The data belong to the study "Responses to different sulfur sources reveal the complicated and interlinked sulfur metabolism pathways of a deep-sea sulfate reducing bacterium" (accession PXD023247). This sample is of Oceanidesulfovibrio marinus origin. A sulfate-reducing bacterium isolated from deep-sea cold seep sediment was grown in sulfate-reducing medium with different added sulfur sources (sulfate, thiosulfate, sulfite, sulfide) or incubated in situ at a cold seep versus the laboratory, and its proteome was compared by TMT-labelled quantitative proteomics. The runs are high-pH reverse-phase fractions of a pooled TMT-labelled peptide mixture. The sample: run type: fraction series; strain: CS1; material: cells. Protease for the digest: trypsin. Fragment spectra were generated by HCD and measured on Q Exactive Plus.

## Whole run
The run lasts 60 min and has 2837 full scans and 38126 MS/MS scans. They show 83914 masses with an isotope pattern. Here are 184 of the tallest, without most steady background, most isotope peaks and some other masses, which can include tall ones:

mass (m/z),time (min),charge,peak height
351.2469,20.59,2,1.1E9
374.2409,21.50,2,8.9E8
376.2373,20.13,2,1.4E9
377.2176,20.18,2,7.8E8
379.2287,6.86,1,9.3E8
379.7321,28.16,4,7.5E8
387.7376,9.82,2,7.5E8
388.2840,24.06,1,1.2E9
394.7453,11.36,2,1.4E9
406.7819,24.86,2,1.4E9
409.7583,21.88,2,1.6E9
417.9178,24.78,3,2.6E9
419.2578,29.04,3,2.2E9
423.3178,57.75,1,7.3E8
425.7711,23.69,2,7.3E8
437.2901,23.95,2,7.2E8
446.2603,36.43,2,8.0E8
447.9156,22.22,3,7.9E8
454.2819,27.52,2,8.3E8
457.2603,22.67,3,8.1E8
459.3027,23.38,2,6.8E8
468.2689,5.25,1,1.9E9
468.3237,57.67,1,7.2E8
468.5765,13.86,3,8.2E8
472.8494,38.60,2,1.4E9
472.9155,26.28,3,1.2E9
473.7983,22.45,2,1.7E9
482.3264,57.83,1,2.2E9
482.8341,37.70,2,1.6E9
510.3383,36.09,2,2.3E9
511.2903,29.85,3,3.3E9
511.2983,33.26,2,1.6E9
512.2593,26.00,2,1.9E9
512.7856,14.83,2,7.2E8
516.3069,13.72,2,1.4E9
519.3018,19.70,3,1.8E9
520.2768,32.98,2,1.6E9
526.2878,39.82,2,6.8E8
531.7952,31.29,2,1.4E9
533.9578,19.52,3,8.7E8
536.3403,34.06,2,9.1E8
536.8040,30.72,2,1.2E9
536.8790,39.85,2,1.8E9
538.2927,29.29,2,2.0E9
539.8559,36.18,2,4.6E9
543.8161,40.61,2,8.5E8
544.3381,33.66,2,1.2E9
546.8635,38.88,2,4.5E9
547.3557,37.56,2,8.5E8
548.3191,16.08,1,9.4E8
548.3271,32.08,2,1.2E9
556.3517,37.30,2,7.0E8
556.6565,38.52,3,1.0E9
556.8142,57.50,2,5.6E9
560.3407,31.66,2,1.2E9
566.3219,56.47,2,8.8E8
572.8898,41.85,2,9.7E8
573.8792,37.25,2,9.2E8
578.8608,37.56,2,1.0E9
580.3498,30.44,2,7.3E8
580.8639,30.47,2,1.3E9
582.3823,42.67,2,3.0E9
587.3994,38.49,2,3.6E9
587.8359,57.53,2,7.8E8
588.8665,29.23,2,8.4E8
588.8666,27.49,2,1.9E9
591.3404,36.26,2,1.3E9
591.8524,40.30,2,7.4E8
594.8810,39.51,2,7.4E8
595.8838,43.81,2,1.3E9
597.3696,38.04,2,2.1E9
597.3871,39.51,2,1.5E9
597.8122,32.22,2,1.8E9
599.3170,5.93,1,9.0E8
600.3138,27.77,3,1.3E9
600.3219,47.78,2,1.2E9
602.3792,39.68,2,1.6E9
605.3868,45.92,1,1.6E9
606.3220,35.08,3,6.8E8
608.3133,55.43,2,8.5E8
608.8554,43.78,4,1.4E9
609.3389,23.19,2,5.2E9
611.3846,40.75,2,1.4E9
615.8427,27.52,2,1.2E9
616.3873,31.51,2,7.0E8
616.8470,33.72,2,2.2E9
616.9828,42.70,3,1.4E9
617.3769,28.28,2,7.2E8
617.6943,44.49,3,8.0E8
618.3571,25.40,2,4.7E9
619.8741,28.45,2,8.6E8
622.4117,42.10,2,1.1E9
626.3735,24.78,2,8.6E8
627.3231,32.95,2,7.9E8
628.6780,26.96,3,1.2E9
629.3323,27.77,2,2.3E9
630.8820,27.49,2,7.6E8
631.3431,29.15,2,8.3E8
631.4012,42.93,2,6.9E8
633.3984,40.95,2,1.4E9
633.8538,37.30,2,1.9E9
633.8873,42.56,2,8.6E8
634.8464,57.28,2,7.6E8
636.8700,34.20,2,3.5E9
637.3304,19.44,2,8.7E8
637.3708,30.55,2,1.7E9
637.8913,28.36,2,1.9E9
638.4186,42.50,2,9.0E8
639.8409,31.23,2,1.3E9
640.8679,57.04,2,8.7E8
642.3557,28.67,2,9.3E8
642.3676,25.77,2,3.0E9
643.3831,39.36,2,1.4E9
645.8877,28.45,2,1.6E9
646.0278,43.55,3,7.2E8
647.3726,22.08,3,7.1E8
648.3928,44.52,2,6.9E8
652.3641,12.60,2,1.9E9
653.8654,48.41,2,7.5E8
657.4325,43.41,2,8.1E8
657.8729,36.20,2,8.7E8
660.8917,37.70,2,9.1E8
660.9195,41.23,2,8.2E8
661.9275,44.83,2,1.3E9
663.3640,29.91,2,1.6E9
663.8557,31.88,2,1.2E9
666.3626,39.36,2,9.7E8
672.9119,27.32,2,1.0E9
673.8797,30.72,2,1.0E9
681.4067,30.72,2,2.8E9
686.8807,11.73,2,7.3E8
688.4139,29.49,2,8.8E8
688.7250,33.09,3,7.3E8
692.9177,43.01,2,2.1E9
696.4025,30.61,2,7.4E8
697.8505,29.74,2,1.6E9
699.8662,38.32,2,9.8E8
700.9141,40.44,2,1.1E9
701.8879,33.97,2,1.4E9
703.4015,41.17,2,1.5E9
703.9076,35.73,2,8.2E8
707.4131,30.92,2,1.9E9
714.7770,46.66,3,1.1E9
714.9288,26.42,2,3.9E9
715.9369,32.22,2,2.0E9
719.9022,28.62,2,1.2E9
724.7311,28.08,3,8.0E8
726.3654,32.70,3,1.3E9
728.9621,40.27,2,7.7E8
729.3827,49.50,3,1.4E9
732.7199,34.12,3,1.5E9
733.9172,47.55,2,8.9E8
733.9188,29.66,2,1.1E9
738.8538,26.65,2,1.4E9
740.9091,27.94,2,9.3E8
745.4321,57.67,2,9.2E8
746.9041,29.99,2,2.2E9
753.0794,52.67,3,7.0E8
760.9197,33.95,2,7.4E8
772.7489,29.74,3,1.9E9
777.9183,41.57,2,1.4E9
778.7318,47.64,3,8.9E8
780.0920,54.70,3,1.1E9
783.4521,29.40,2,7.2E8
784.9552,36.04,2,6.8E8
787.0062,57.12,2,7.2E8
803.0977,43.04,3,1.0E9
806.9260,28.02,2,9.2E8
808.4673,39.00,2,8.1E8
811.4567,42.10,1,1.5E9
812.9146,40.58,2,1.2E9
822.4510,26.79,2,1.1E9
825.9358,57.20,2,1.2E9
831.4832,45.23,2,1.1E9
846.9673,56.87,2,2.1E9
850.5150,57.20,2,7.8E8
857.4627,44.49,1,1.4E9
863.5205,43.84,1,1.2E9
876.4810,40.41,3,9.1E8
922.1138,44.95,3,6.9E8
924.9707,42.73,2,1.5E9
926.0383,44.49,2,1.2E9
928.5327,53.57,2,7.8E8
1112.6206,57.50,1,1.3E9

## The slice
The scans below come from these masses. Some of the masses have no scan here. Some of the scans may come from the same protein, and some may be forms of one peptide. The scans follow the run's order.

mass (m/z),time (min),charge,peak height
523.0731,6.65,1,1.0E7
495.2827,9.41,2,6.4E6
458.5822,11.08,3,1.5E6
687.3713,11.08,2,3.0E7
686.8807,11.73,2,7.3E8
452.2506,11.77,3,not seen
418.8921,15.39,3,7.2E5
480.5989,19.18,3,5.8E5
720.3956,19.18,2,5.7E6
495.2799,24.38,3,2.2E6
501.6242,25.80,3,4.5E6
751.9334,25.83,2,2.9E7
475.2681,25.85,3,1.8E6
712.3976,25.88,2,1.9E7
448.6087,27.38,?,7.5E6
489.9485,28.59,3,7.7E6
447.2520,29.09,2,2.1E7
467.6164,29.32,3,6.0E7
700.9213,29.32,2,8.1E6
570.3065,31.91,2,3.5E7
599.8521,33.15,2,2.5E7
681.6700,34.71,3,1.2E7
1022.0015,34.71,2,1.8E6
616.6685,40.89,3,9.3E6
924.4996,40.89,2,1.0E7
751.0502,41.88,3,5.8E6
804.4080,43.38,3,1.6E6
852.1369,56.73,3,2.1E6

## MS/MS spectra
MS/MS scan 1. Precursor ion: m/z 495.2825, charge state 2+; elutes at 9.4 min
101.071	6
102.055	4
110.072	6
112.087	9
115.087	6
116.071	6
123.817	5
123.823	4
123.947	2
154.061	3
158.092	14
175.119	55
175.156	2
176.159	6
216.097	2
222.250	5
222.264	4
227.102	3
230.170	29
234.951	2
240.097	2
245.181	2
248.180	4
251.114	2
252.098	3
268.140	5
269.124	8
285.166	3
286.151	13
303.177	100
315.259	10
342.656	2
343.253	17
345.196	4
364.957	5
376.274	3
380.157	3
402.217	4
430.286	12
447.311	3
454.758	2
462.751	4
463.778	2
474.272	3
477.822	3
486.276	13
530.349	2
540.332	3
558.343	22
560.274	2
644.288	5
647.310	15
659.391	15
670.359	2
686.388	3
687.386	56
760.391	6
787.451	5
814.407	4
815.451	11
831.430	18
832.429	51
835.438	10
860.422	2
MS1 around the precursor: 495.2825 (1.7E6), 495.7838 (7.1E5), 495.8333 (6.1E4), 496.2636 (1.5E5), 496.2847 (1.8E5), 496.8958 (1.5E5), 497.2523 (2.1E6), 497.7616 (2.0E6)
Peaks accounted for: {"175.119": "y1", "303.177": "y3", "560.274": "y5", "647.310": "y6", "343.253": "b1", "430.286": "b2", "558.343": "b3", "687.386": "b4", "815.451": "b6", "158.092": "y1-NH3", "285.166": "y3-H2O", "286.151": "y3-NH3", "540.332": "b3-H2O", "670.359": "b4-NH3", "315.259": "a1", "530.349": "a3", "659.391": "a4", "787.451": "a6", "486.276": "prec-H2O 2+", "216.097": "internal-SQ", "101.071": "immonium Q", "102.055": "immonium E", "112.087": "immonium R-NH3", "230.170": "cleaved tag"}
Sequence: (tmt)-LSQEGAR [0.90]

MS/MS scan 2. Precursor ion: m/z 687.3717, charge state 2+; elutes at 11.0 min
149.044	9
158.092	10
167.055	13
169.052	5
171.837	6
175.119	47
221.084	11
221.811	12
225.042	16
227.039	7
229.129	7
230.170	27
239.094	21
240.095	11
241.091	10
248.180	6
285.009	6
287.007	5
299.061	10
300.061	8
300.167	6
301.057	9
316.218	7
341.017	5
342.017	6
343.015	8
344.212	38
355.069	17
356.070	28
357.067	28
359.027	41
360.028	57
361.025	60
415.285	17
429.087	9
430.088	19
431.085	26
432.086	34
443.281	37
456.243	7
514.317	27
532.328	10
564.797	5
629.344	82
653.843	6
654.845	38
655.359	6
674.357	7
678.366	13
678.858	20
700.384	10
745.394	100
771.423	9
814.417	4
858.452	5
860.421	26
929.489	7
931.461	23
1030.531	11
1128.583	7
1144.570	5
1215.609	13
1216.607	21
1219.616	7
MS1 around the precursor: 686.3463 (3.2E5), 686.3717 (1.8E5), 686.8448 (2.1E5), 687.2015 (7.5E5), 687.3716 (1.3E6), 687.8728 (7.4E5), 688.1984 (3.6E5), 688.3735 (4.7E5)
Peaks accounted for: {"175.119": "y1", "674.357": "y7", "745.394": "y8", "860.421": "y9", "931.461": "y10", "1030.531": "y11", "344.212": "b1", "443.281": "b2", "514.317": "b3", "629.344": "b4", "700.384": "b5", "771.423": "b6", "858.452": "b7", "929.489": "b8", "1128.583": "b10", "158.092": "y1-NH3", "229.129": "y2-NH3", "300.167": "y3-NH3", "316.218": "a1", "415.285": "a2", "678.366": "prec-H2O 2+", "678.858": "prec-NH3 2+", "230.170": "cleaved tag"}
Sequence: (tmt)-NVAN(deam)AASAQAAR [0.99]

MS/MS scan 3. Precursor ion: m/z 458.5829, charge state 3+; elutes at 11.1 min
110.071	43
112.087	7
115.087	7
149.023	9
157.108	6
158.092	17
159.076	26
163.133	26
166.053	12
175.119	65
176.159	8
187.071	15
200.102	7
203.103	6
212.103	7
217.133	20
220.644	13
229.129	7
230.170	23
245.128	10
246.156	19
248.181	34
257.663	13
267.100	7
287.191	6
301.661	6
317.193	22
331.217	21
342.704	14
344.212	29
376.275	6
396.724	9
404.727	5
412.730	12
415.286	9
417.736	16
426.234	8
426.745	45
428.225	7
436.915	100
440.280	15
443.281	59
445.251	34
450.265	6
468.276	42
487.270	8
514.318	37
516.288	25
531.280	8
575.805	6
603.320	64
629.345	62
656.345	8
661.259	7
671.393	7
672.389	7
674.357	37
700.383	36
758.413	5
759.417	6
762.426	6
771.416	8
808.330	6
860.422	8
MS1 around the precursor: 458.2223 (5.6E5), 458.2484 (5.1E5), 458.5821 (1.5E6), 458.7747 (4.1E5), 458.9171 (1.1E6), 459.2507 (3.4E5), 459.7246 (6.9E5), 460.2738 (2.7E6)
Same neutral mass as scan 2, in a different charge state and at about the same time. Shared peaks include scan 2's b2, b3, b4, b5, b6, y1, y7 and y9.
Peaks accounted for: {"175.119": "y1", "246.156": "y2", "317.193": "y3", "445.251": "y4", "516.288": "y5", "603.320": "y6", "674.357": "y7", "860.422": "y9", "344.212": "b1", "443.281": "b2", "514.318": "b3", "629.345": "b4", "700.383": "b5", "771.416": "b6", "157.108": "y1-H2O", "158.092": "y1-NH3", "229.129": "y2-NH3", "428.225": "y4-NH3", "656.345": "y7-H2O", "415.286": "a2", "672.389": "a5", "159.076": "internal-AS", "187.071": "internal-AN(deam)", "200.102": "internal-AQ", "112.087": "immonium R-NH3", "230.170": "cleaved tag"}
Sequence: (tmt)-NVAN(deam)AASAQAAR [0.99]

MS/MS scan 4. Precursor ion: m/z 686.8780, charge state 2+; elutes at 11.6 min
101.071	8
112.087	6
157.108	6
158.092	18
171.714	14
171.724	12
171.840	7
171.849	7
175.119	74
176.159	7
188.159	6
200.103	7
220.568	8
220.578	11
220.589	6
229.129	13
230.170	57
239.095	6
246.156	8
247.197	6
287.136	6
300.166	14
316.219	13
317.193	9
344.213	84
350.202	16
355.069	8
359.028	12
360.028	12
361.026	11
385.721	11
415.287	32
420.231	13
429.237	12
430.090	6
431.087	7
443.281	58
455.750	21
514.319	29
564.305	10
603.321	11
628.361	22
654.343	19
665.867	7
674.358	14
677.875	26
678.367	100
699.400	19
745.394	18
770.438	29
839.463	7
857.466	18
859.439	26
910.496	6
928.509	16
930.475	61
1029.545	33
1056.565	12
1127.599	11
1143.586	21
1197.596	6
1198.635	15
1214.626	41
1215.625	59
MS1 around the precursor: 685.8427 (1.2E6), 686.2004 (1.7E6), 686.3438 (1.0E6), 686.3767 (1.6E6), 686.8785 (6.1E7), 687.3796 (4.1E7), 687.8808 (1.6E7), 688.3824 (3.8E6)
Compared with scan 3, this peptide measures about 0.99 Da lighter. The peaks in common include that scan's b1, b2, b3, y1, y2, y3, y6 and y7. Moved by the same mass: scan 3's b4 to 628.361, b5 to 699.400, b6 to 770.438, y9 to 859.439.
Peaks accounted for: {"175.119": "y1", "246.156": "y2", "317.193": "y3", "603.321": "y6", "674.358": "y7", "745.394": "y8", "859.439": "y9", "930.475": "y10", "1029.545": "y11", "344.213": "b1", "443.281": "b2", "514.319": "b3", "628.361": "b4", "699.400": "b5", "770.438": "b6", "857.466": "b7", "928.509": "b8", "1056.565": "b9", "1127.599": "b10", "1198.635": "b11", "157.108": "y1-H2O", "158.092": "y1-NH3", "229.129": "y2-NH3", "300.166": "y3-NH3", "839.463": "b7-H2O", "910.496": "b8-H2O", "316.219": "a1", "415.287": "a2", "677.875": "prec-H2O 2+", "678.367": "prec-NH3 2+", "200.103": "internal-AQ", "287.136": "internal-SAQ", "101.071": "immonium Q", "112.087": "immonium R-NH3", "230.170": "cleaved tag"}
Sequence: (tmt)-NVANAASAQAAR [0.99]

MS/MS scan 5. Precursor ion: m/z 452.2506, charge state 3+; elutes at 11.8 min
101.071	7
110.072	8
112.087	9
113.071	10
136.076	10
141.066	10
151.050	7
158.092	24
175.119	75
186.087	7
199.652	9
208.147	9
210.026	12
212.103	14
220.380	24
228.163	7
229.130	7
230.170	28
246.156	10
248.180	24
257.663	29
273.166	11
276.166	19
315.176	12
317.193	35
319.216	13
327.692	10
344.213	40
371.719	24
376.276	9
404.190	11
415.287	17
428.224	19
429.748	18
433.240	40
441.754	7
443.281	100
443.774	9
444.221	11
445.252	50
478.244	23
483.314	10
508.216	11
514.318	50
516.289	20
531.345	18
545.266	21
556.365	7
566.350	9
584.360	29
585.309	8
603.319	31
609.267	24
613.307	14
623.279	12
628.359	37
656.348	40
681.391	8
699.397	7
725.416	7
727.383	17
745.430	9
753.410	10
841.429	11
Compared with scan 4, the neutral mass is about 18.01 Da lighter. Recurring here: scan 4's b1, b2, b3, b4, b5, y1, y2 and y3. Moved by the same mass: that scan's y6 to 585.309, y7 to 656.348, y8 to 727.383, y9 to 841.429.
Peaks accounted for: {"175.119": "y1", "246.156": "y2", "317.193": "y3", "445.252": "y4", "516.289": "y5", "585.309": "y6", "656.348": "y7", "727.383": "y8", "841.429": "y9", "344.213": "b1", "443.281": "b2", "514.318": "b3", "628.359": "b4", "699.397": "b5", "158.092": "y1-NH3", "229.130": "y2-NH3", "428.224": "y4-NH3", "681.391": "b5-H2O", "753.410": "b6-NH3", "415.287": "a2", "113.071": "internal-AS(-h2o)-CO", "141.066": "internal-AS(-h2o)", "186.087": "internal-AN", "212.103": "internal-AAS(-h2o)", "101.071": "immonium Q", "112.087": "immonium R-NH3", "230.170": "cleaved tag"}
Sequence: (tmt)-NVANAAS(-h2o)AQAAR [0.80]

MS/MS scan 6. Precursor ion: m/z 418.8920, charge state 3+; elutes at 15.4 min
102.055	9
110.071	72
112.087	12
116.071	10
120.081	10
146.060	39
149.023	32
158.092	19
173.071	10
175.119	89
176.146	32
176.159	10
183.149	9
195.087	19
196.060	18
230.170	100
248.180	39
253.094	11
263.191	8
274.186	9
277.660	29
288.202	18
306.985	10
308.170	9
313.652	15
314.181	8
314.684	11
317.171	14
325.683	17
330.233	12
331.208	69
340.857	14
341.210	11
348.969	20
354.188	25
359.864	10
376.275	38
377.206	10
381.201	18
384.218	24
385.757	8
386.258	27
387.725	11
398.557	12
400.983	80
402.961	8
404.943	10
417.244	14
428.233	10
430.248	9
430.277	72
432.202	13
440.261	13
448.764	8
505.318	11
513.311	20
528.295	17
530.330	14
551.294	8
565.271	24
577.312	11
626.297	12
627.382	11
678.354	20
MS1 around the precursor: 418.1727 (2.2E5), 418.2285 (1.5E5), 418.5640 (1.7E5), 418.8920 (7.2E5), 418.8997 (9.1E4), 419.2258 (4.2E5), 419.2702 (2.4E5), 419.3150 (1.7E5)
Peaks accounted for: {"175.119": "y1", "274.186": "y2", "331.208": "y3", "430.277": "y4", "577.312": "y5", "308.170": "b3", "565.271": "b5", "678.354": "b6", "158.092": "y1-NH3", "314.181": "y3-NH3", "513.311": "y5-CH4SO", "102.055": "immonium E", "110.071": "immonium H", "112.087": "immonium R-NH3"}
Sequence: LGHEQLM(ox)VGVR [0.99]

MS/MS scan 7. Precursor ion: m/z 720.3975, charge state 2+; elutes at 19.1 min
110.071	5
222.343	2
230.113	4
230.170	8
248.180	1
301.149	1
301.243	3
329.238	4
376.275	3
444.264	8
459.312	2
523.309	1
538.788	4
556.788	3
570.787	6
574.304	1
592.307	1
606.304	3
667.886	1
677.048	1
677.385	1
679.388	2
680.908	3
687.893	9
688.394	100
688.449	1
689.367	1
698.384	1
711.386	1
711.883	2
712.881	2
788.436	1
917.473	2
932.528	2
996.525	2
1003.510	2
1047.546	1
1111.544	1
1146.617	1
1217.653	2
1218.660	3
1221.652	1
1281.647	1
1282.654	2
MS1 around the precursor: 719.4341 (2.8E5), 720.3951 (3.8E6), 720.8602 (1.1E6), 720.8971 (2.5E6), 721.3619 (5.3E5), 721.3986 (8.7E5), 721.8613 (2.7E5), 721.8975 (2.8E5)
Peaks accounted for: {"376.275": "y1", "523.309": "y2", "996.525": "y7", "1111.544": "y8", "329.238": "b1", "444.264": "b2", "689.367": "b5", "788.436": "b6", "917.473": "b7", "459.312": "y2-CH4SO", "932.528": "y7-CH4SO", "1047.546": "y8-CH4SO", "301.243": "a1", "688.394": "prec-CH4SO 2+", "711.386": "prec-H2O 2+", "711.883": "prec-NH3 2+", "230.170": "cleaved tag"}
Sequence: (tmt)-VDGSTVEM(ox)K(tmt) [0.90]

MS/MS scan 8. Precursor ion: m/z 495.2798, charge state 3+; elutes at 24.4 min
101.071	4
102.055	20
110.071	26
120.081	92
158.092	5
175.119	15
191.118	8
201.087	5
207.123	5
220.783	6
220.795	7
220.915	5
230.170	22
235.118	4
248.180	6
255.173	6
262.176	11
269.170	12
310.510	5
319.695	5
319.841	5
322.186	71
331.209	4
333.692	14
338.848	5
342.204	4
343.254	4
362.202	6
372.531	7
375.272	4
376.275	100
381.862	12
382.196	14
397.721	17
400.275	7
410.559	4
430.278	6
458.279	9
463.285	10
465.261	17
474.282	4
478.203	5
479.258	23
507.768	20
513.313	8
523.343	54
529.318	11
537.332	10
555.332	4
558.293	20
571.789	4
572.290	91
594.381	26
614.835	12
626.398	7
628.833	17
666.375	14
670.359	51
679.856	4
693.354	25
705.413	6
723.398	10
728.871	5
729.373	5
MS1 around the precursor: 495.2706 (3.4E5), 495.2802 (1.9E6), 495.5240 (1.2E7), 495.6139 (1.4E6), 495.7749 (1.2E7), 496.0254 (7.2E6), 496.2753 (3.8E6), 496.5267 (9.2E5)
Relative to scan 6, this peptide measures about 229.16 Da heavier. Shared peaks include that scan's y1, y3 and y4. Moved by the same mass: scan 6's b3 to 537.332.
Peaks accounted for: {"175.119": "y1", "331.209": "y3", "430.278": "y4", "343.254": "b1", "400.275": "b2", "537.332": "b3", "269.170": "b3 2+", "666.375": "b4", "333.692": "b4 2+", "397.721": "b5 2+", "158.092": "y1-NH3", "513.313": "y5-CH4SO", "626.398": "y6-CH4SO", "101.071": "immonium Q", "102.055": "immonium E", "110.071": "immonium H", "230.170": "cleaved tag"}
Sequence: (tmt)-LGHEQLM(ox)VGVR [0.90]

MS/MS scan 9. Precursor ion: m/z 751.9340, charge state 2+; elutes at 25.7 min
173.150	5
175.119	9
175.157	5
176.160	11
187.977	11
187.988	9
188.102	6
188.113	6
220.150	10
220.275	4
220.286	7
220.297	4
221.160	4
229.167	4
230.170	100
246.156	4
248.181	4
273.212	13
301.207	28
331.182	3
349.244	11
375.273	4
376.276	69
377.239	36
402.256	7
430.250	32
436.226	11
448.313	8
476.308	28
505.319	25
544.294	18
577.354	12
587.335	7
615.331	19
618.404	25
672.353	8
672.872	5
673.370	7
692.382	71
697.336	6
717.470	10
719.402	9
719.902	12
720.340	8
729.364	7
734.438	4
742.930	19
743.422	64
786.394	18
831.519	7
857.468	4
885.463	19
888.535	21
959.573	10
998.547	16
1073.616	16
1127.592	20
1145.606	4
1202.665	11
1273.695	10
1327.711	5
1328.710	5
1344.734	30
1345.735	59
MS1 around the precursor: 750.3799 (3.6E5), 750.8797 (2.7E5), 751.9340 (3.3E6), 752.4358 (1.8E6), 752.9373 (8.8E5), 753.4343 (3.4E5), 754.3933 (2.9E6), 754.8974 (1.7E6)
Peaks accounted for: {"376.276": "y1", "505.319": "y2", "618.404": "y3", "717.470": "y4", "831.519": "y5", "888.535": "y6", "959.573": "y7", "1073.616": "y8", "1202.665": "y9", "301.207": "b1", "430.250": "b2", "544.294": "b3", "615.331": "b4", "672.353": "b5", "786.394": "b6", "885.463": "b7", "998.547": "b8", "1127.592": "b9", "273.212": "a1", "402.256": "a2", "587.335": "a4", "857.468": "a7", "742.930": "prec-H2O 2+", "743.422": "prec-NH3 2+", "230.170": "cleaved tag"}
Sequence: (tmt)-AENAGNVLEK(tmt) [0.99]

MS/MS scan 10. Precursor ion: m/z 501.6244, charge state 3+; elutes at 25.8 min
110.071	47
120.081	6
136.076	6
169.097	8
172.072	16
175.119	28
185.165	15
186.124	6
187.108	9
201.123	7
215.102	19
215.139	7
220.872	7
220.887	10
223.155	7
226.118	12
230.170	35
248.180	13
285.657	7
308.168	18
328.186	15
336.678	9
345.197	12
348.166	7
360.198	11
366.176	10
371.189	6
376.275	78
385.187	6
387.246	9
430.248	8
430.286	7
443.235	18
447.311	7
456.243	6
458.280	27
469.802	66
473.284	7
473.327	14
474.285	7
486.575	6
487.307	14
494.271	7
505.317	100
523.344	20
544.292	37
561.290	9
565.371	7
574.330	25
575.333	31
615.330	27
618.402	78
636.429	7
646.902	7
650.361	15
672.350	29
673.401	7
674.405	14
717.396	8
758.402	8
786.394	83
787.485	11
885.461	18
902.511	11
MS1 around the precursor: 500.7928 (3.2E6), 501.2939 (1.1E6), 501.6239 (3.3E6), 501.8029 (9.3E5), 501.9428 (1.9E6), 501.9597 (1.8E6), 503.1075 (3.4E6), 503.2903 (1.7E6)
The same neutral mass as scan 9, in a different charge state and at about the same time. The peaks in common include scan 9's b3, b4, b5, b6, b7, y1, y2 and y3.
Peaks accounted for: {"376.275": "y1", "505.317": "y2", "618.402": "y3", "430.248": "b2", "544.292": "b3", "615.330": "b4", "672.350": "b5", "786.394": "b6", "885.461": "b7", "487.307": "y2-H2O", "758.402": "a6", "456.243": "internal-NVLE", "230.170": "cleaved tag"}
Sequence: (tmt)-AENAGNVLEK(tmt) [0.99]

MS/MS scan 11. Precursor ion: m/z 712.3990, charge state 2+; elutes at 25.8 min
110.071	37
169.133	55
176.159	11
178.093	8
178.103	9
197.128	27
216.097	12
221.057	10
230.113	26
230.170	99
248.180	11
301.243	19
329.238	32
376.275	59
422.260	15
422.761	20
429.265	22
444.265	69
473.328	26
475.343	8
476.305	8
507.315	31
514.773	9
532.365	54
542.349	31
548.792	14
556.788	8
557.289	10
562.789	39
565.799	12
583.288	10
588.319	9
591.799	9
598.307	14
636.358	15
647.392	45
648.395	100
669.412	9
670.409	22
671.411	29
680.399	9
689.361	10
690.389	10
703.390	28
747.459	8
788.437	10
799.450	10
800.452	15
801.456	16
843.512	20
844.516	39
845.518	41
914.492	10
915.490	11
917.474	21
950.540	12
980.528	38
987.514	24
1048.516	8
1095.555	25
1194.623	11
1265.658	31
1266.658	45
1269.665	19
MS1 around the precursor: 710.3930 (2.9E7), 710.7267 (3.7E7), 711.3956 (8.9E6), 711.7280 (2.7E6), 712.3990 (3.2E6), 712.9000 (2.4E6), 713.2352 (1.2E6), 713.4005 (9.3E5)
Against scan 7, this peptide measures about 16.00 Da lighter. The peaks in common include that scan's b1, b2, b5, b6, b7 and y1. Shifted by that mass: that scan's y2 to 507.315, y7 to 980.528, y8 to 1095.555.
Peaks accounted for: {"376.275": "y1", "507.315": "y2", "636.358": "y3", "980.528": "y7", "1095.555": "y8", "329.238": "b1", "444.265": "b2", "588.319": "b4", "689.361": "b5", "788.437": "b6", "917.474": "b7", "1048.516": "b8", "301.243": "a1", "703.390": "prec-H2O 2+", "230.170": "cleaved tag"}
Sequence: (tmt)-VDGSTVEMK(tmt) [0.99]

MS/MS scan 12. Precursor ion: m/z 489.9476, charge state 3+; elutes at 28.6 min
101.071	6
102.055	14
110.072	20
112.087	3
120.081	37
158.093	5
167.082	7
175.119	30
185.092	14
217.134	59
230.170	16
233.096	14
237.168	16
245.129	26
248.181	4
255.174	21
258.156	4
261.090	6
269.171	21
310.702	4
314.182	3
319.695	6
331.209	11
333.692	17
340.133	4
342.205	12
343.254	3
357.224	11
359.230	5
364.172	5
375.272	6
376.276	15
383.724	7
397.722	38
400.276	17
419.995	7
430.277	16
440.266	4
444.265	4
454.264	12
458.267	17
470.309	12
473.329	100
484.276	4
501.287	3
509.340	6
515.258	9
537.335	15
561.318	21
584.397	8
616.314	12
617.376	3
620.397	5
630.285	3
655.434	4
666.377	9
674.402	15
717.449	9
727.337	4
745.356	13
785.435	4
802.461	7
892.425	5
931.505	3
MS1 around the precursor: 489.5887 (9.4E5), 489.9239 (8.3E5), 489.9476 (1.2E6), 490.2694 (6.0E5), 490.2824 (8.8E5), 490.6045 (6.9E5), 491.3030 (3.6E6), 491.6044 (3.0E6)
Against scan 8, the neutral mass is about 16.00 Da lighter. Shared peaks include that scan's b3, b3 2+, b4, b4 2+, b5 2+, y1, y3 and y4.
Peaks accounted for: {"175.119": "y1", "331.209": "y3", "430.277": "y4", "561.318": "y5", "674.402": "y6", "802.461": "y7", "931.505": "y8", "343.254": "b1", "400.276": "b2", "537.335": "b3", "269.171": "b3 2+", "666.377": "b4", "333.692": "b4 2+", "397.722": "b5 2+", "454.264": "b6 2+", "158.093": "y1-NH3", "314.182": "y3-NH3", "785.435": "y7-NH3", "509.340": "a3", "484.276": "prec-NH3 3+", "101.071": "immonium Q", "102.055": "immonium E", "110.072": "immonium H", "112.087": "immonium R-NH3", "230.170": "cleaved tag"}
Sequence: (tmt)-LGHEQLMVGVR [0.99]
Apparently also in the isolation window: (tmt)-GLALASPDGPGER, 3+, precursor 490.27. Ions: y5 515.258, b4 584.397, y6 630.285, b5 655.434, y7 727.337

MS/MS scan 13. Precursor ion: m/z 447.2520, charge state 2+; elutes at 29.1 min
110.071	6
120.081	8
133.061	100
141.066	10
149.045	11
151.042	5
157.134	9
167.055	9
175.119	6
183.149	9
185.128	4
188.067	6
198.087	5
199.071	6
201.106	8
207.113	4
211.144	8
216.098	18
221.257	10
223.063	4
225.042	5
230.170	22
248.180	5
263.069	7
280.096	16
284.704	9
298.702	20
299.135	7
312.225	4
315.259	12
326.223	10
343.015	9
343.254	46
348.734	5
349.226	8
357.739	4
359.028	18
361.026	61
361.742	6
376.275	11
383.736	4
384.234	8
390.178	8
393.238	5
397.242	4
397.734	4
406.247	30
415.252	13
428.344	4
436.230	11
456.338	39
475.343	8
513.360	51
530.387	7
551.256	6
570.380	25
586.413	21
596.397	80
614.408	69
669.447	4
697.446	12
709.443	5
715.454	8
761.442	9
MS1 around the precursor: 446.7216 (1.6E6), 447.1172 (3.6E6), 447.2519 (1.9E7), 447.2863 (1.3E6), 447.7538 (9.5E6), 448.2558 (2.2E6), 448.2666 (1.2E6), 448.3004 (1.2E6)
Peaks accounted for: no ion series assigned
Sequence: unknown

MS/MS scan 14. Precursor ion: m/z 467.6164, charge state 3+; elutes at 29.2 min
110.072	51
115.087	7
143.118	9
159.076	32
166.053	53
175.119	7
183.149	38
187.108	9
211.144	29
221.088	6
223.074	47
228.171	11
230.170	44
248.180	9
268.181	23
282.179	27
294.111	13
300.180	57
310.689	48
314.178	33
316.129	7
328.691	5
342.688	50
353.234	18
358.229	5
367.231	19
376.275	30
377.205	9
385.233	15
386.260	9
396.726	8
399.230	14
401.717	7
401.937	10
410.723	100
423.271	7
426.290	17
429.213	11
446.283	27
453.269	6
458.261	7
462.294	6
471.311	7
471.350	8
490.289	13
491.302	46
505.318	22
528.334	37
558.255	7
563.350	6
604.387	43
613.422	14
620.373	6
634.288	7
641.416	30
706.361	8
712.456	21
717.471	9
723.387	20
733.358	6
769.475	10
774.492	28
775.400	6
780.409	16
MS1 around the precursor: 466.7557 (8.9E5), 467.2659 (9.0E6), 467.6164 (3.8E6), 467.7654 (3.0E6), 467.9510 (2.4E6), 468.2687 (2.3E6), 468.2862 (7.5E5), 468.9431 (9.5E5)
Peaks accounted for: {"491.302": "y2", "604.387": "y3", "717.471": "y4", "774.492": "y5", "377.205": "b1", "490.289": "b2", "314.178": "b3 2+", "342.688": "b4 2+", "399.230": "b5 2+", "426.290": "b2-CH4SO", "563.350": "b3-CH4SO", "620.373": "b4-CH4SO", "462.294": "a2", "446.283": "prec-CH4SO 3+", "110.072": "immonium H", "230.170": "cleaved tag"}
Sequence: (tmt)-M(ox)LHGLLK(tmt)D [0.99]

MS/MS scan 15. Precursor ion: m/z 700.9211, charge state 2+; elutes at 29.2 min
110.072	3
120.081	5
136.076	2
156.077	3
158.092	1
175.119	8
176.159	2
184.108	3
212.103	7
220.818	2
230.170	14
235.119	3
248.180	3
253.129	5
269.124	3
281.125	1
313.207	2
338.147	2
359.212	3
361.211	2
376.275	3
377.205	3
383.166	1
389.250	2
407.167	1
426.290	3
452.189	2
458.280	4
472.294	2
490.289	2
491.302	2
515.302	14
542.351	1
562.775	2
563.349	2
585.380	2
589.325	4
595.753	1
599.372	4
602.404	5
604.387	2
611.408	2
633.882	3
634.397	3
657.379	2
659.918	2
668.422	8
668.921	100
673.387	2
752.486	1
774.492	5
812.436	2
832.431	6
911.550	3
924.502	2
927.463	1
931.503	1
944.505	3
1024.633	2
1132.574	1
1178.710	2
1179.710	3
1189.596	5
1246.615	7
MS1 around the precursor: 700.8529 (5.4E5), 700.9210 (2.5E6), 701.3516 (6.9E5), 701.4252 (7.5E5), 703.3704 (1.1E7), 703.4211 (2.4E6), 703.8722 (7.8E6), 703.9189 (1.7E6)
The same neutral mass as scan 14, at another charge and at about the same time. The peaks in common include that scan's b1, b2, y2, y3 and y5.
Peaks accounted for: {"491.302": "y2", "604.387": "y3", "774.492": "y5", "911.550": "y6", "1024.633": "y7", "377.205": "b1", "490.289": "b2", "634.397": "b7 2+", "426.290": "b2-CH4SO", "563.349": "b3-CH4SO", "668.921": "prec-CH4SO 2+", "110.072": "immonium H", "230.170": "cleaved tag"}
Sequence: (tmt)-M(ox)LHGLLK(tmt)D [0.90]

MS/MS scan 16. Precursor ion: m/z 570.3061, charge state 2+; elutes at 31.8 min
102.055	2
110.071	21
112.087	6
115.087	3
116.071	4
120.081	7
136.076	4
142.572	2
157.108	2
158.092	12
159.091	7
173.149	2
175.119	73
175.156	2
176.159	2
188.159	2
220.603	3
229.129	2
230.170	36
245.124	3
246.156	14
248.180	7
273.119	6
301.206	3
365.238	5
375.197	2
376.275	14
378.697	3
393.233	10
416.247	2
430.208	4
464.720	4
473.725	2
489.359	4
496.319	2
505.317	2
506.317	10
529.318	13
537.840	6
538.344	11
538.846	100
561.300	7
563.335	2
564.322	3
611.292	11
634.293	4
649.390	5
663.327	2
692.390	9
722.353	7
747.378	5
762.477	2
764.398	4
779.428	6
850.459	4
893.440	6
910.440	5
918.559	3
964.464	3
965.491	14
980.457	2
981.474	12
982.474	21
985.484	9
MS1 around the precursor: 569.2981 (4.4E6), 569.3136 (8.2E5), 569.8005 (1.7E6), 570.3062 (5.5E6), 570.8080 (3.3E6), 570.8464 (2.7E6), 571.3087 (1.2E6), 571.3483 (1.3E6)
Peaks accounted for: {"175.119": "y1", "634.293": "y5", "747.378": "y6", "393.233": "b1", "506.317": "b2", "692.390": "b3", "779.428": "b4", "850.459": "b5", "965.491": "b6", "157.108": "y1-H2O", "158.092": "y1-NH3", "273.119": "y2-NH3", "430.208": "y4-H2O", "365.238": "a1", "561.300": "prec-H2O 2+", "112.087": "immonium R-NH3", "136.076": "immonium Y", "159.091": "immonium W", "230.170": "cleaved tag"}
Sequence: (tmt)-YLWSADR [0.99]

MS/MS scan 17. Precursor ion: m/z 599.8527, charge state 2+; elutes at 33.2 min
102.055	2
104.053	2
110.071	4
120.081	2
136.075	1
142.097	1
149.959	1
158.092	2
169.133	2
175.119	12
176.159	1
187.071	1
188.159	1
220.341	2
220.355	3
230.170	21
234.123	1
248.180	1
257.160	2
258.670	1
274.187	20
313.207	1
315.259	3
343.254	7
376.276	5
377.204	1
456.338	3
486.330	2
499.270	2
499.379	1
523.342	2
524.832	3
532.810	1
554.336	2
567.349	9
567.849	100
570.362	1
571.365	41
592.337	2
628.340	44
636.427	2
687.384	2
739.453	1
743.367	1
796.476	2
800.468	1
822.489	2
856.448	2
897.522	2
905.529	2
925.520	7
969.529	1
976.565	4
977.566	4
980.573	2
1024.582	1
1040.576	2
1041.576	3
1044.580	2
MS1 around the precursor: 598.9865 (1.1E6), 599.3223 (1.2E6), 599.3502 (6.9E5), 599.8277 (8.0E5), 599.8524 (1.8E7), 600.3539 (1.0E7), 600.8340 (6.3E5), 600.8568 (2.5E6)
Peaks accounted for: {"175.119": "y1", "274.187": "y2", "628.340": "y6", "743.367": "y7", "856.448": "y8", "343.254": "b1", "456.338": "b2", "571.365": "b3", "739.453": "b5", "796.476": "b6", "925.520": "b7", "1024.582": "b8", "158.092": "y1-NH3", "257.160": "y2-NH3", "315.259": "a1", "897.522": "a7", "187.071": "internal-GE", "102.055": "immonium E", "230.170": "cleaved tag"}
Sequence: (tmt)-LLDPAGEVR [0.99]

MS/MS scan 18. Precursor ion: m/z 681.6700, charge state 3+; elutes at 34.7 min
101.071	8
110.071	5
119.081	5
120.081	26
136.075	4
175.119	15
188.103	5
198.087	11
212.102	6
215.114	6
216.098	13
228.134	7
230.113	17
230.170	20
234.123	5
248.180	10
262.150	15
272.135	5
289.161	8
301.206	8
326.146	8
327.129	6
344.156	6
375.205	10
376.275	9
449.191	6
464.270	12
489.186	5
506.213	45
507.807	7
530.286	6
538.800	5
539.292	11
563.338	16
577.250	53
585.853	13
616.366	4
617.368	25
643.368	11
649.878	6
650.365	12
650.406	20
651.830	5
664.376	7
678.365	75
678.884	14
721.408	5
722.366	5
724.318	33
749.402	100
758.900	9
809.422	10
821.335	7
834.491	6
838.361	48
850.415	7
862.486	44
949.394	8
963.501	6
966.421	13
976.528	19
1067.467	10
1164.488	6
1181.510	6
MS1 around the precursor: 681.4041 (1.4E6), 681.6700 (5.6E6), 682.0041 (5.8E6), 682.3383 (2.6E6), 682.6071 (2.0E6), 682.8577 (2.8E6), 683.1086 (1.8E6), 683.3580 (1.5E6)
Peaks accounted for: {"175.119": "y1", "289.161": "y2", "449.191": "y3", "506.213": "y4", "577.250": "y5", "724.318": "y6", "838.361": "y7", "966.421": "y8", "1067.467": "y9", "1181.510": "y10", "301.206": "b1", "464.270": "b2", "563.338": "b3", "678.365": "b4", "749.402": "b5", "862.486": "b6", "976.528": "b7", "272.135": "y2-NH3", "489.186": "y4-NH3", "821.335": "y7-NH3", "949.394": "y8-NH3", "1164.488": "y10-NH3", "721.408": "a5", "834.491": "a6", "188.103": "internal-NT-CO", "198.087": "internal-NT-H2O", "212.102": "internal-TQ-H2O", "216.098": "internal-NT", "228.134": "internal-LN", "230.113": "internal-TQ", "326.146": "internal-NTQ-H2O", "344.156": "internal-NTQ", "101.071": "immonium Q", "120.081": "immonium F", "136.075": "immonium Y", "230.170": "cleaved tag"}
Sequence: (tmt)-AYVDALNTQNFAGC(cam)NR [0.99]

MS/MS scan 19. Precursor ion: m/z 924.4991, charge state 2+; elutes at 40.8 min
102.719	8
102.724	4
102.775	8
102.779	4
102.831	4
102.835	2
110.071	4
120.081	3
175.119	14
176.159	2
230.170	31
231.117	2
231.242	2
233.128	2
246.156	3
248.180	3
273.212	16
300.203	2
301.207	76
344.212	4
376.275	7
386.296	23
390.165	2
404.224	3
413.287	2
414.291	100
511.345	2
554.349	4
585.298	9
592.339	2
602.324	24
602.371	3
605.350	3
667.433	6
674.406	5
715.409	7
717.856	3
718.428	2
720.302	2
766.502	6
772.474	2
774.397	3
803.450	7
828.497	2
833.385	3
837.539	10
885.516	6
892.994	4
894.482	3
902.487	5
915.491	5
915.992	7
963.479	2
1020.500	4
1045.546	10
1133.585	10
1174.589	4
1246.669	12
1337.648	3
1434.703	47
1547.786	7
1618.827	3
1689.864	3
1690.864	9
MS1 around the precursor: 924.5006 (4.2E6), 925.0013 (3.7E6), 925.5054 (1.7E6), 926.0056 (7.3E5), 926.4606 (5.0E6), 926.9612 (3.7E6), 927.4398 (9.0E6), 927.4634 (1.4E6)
Peaks accounted for: {"175.119": "y1", "246.156": "y2", "404.224": "y4", "602.324": "y6", "715.409": "y7", "828.497": "y8", "885.516": "y9", "1045.546": "y10", "1174.589": "y11", "1337.648": "y12", "1434.703": "y13", "717.856": "y13 2+", "1547.786": "y14", "774.397": "y14 2+", "301.207": "b1", "414.291": "b2", "511.345": "b3", "674.406": "b4", "803.450": "b5", "963.479": "b6", "1020.500": "b7", "1133.585": "b8", "1246.669": "b9", "585.298": "y6-NH3", "273.212": "a1", "386.296": "a2", "915.491": "prec-H2O 2+", "390.165": "internal-PYE", "720.302": "internal-PYEC(cam)GI", "230.170": "cleaved tag", "915.992": "prec-H2O 2+ isotope"}
Sequence: (tmt)-ALPYEC(cam)GIIPTGTAR [0.99]

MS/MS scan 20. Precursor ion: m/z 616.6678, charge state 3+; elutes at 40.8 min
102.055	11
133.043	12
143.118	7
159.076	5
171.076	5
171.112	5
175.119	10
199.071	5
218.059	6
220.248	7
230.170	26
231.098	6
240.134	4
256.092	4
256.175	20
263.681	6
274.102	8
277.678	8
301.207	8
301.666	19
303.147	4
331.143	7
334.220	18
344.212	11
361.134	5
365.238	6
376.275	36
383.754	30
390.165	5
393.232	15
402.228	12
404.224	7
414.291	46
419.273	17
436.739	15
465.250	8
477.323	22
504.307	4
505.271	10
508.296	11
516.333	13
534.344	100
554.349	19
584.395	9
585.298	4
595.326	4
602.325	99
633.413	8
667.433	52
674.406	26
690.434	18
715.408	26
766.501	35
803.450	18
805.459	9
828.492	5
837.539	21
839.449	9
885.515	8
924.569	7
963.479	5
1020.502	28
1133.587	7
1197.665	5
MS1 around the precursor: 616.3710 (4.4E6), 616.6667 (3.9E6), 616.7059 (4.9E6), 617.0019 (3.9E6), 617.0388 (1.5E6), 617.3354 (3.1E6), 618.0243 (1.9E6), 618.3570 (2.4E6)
Same neutral mass as scan 19, at another charge and at about the same time. Recurring here: scan 19's b7, b8, y1, y4, y6, y7, y8 and y9.
Peaks accounted for: {"175.119": "y1", "404.224": "y4", "505.271": "y5", "602.325": "y6", "301.666": "y6 2+", "715.408": "y7", "828.492": "y8", "885.515": "y9", "301.207": "b1", "414.291": "b2", "674.406": "b4", "803.450": "b5", "963.479": "b6", "1020.502": "b7", "1133.587": "b8", "585.298": "y6-NH3", "331.143": "internal-C(cam)GI", "390.165": "internal-PYE", "102.055": "immonium E", "133.043": "immonium C(cam)", "230.170": "cleaved tag"}
Sequence: (tmt)-ALPYEC(cam)GIIPTGTAR [0.99]

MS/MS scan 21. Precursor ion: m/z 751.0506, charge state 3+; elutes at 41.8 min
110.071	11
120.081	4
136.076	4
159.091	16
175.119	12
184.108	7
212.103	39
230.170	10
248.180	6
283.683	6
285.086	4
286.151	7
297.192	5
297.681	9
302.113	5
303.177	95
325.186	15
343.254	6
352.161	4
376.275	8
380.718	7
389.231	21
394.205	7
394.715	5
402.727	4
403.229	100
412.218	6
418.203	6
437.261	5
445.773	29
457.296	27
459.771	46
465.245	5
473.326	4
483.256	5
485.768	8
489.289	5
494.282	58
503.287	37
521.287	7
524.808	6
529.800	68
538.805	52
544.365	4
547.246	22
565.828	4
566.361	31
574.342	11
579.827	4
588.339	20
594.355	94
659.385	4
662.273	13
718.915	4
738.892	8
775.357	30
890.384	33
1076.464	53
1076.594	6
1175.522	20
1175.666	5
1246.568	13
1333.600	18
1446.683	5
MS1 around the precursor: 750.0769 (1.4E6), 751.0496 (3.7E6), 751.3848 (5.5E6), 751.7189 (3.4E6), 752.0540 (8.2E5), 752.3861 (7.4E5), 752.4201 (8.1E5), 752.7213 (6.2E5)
Peaks accounted for: {"175.119": "y1", "303.177": "y2", "418.203": "y3", "547.246": "y4", "662.273": "y5", "775.357": "y6", "890.384": "y7", "1076.464": "y8", "1175.522": "y9", "1246.568": "y10", "1333.600": "y11", "1446.683": "y12", "343.254": "b1", "457.296": "b2", "594.355": "b3", "297.681": "b3 2+", "403.229": "b5 2+", "459.771": "b6 2+", "503.287": "b7 2+", "1076.594": "b8", "538.805": "b8 2+", "1175.666": "b9", "588.339": "b9 2+", "738.892": "b11 2+", "286.151": "y2-NH3", "394.715": "b5-NH3 2+", "494.282": "b7-H2O 2+", "529.800": "b8-H2O 2+", "579.827": "b9-NH3 2+", "566.361": "a3", "184.108": "internal-PN-CO", "212.103": "internal-PN", "302.113": "internal-WD", "325.186": "internal-PNL", "412.218": "internal-PNLS", "483.256": "internal-PNLSA", "110.071": "immonium H", "159.091": "immonium W", "230.170": "cleaved tag"}
Sequence: (tmt)-LNHPNLSAVWDLDEDQR [0.99]

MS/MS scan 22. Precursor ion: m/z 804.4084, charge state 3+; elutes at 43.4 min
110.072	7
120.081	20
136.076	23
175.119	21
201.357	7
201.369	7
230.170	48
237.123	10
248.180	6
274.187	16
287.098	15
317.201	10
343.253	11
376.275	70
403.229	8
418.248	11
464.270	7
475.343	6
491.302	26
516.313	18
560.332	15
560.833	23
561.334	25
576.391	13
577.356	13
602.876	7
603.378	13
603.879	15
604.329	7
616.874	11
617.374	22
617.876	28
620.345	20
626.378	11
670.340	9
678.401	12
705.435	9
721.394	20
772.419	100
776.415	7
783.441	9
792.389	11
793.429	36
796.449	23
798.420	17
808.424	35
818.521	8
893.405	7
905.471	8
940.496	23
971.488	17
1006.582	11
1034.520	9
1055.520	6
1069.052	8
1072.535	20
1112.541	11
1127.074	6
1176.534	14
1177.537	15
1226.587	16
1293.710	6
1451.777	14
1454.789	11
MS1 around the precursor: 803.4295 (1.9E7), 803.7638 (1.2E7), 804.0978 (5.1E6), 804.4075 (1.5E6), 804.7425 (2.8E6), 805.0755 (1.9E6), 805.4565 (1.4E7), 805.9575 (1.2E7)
Peaks accounted for: {"376.275": "y1", "491.302": "y2", "620.345": "y3", "721.394": "y4", "808.424": "y5", "971.488": "y6", "1072.535": "y7", "464.270": "b2", "577.356": "b3", "678.401": "b4", "793.429": "b5", "940.496": "b6", "1055.520": "b7", "1112.541": "b8", "1226.587": "b9", "287.098": "internal-N(deam)GN", "120.081": "immonium F", "136.076": "immonium Y", "230.170": "cleaved tag"}
Sequence: (tmt)-AYLTDFN(deam)GNITYSTEDK(tmt) [0.99]

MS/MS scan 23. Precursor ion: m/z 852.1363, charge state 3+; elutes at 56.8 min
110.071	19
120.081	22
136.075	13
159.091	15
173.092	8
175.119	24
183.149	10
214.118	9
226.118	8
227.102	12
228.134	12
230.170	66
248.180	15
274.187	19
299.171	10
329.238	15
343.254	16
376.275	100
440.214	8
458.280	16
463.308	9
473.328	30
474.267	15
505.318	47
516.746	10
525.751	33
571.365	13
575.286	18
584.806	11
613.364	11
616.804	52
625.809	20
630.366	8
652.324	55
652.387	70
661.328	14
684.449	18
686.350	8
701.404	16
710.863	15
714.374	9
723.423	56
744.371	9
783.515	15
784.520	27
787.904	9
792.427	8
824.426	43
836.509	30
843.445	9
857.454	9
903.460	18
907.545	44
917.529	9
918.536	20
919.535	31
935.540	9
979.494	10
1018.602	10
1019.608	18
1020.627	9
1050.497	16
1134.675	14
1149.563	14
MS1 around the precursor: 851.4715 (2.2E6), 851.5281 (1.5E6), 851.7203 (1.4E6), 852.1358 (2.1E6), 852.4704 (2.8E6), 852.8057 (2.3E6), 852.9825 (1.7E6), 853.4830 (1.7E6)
Peaks accounted for: {"376.275": "y1", "505.318": "y2", "652.387": "y3", "723.423": "y4", "836.509": "y5", "907.545": "y6", "1020.627": "y7", "1134.675": "y8", "714.374": "y18 3+", "343.254": "b1", "630.366": "b4", "701.404": "b5", "903.460": "b7", "1050.497": "b8", "1149.563": "b9", "473.328": "a3", "299.171": "internal-NIA", "120.081": "immonium F", "230.170": "cleaved tag"}
Sequence: (tmt)-LASEASDM(ox)VTAVNIALAFEK(tmt) [0.99]

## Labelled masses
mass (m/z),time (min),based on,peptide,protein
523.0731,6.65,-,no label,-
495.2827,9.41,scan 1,(tmt)-LSQEGAR,Chemotaxis protein (A0A6P1ZE19)
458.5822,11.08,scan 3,(tmt)-NVAN(deam)AASAQAAR,Rubrerythrin (A0ABX6NIU7)
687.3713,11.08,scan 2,(tmt)-NVAN(deam)AASAQAAR,Rubrerythrin (A0ABX6NIU7)
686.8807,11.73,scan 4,(tmt)-NVANAASAQAAR,Rubrerythrin (A0ABX6NIU7)
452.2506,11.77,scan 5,(tmt)-NVANAAS(-h2o)AQAAR (uncertain),"Rubrerythrin (A0ABX6NIU7), if the peptide is right"
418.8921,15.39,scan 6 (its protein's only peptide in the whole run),LGHEQLM(ox)VGVR,Short chain dehydrogenase (A0ABX6NDD9) (rests on one peptide)
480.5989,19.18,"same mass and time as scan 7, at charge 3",(tmt)-VDGSTVEM(ox)K(tmt),Chemotaxis protein (A0A6P1ZE19)
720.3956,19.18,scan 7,(tmt)-VDGSTVEM(ox)K(tmt),Chemotaxis protein (A0A6P1ZE19)
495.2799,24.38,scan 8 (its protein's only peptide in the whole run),(tmt)-LGHEQLM(ox)VGVR,Short chain dehydrogenase (A0ABX6NDD9) (rests on one peptide)
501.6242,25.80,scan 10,(tmt)-AENAGNVLEK(tmt),Chemotaxis protein (A0A6P1ZE19)
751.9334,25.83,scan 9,(tmt)-AENAGNVLEK(tmt),Chemotaxis protein (A0A6P1ZE19)
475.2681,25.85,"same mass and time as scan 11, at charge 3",(tmt)-VDGSTVEMK(tmt),Chemotaxis protein (A0A6P1ZE19)
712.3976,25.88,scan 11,(tmt)-VDGSTVEMK(tmt),Chemotaxis protein (A0A6P1ZE19)
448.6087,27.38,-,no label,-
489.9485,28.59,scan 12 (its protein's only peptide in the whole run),(tmt)-LGHEQLMVGVR,Short chain dehydrogenase (A0ABX6NDD9) (rests on one peptide)
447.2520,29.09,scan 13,no label,-
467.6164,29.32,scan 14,(tmt)-M(ox)LHGLLK(tmt)D,Rubrerythrin (A0ABX6NIU7)
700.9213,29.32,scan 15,(tmt)-M(ox)LHGLLK(tmt)D,Rubrerythrin (A0ABX6NIU7)
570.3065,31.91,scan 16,(tmt)-YLWSADR,DUF1566 domain-containing protein (A0ABX6NIY8)
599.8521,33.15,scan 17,(tmt)-LLDPAGEVR,DUF1566 domain-containing protein (A0ABX6NIY8)
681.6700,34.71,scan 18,(tmt)-AYVDALNTQNFAGC(cam)NR,DUF1566 domain-containing protein (A0ABX6NIY8)
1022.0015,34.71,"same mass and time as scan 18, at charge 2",(tmt)-AYVDALNTQNFAGC(cam)NR,DUF1566 domain-containing protein (A0ABX6NIY8)
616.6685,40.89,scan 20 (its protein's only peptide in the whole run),(tmt)-ALPYEC(cam)GIIPTGTAR,nuoA (rests on one peptide)
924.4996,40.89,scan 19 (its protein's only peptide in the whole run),(tmt)-ALPYEC(cam)GIIPTGTAR,nuoA (rests on one peptide)
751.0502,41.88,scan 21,(tmt)-LNHPNLSAVWDLDEDQR,DUF1566 domain-containing protein (A0ABX6NIY8)
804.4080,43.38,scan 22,(tmt)-AYLTDFN(deam)GNITYSTEDK(tmt),Chemotaxis protein (A0A6P1ZE19)
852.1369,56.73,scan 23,(tmt)-LASEASDM(ox)VTAVNIALAFEK(tmt),Rubrerythrin (A0ABX6NIU7)

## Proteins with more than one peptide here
- Scans 1, 7, 9, 10, 11 and 22: 4 peptides of Chemotaxis protein (DQK91_13875, A0A6P1ZE19). These scans cover residues 86-102, 591-600, 639-645 and 696-704 of its 783 residues.
- Scans 2, 3, 4, 14, 15 and 23: 3 peptides of Rubrerythrin (E8L03_07160, A0ABX6NIU7). These scans cover residues 26-37, 97-116 and 150-157 of its 157 residues. Scan 5 may belong here too.
- Scans 16, 17, 18 and 21: 4 peptides of DUF1566 domain-containing protein (E8L03_15040, A0ABX6NIY8). These scans cover residues 66-82, 387-402, 414-422 and 436-442 of its 477 residues.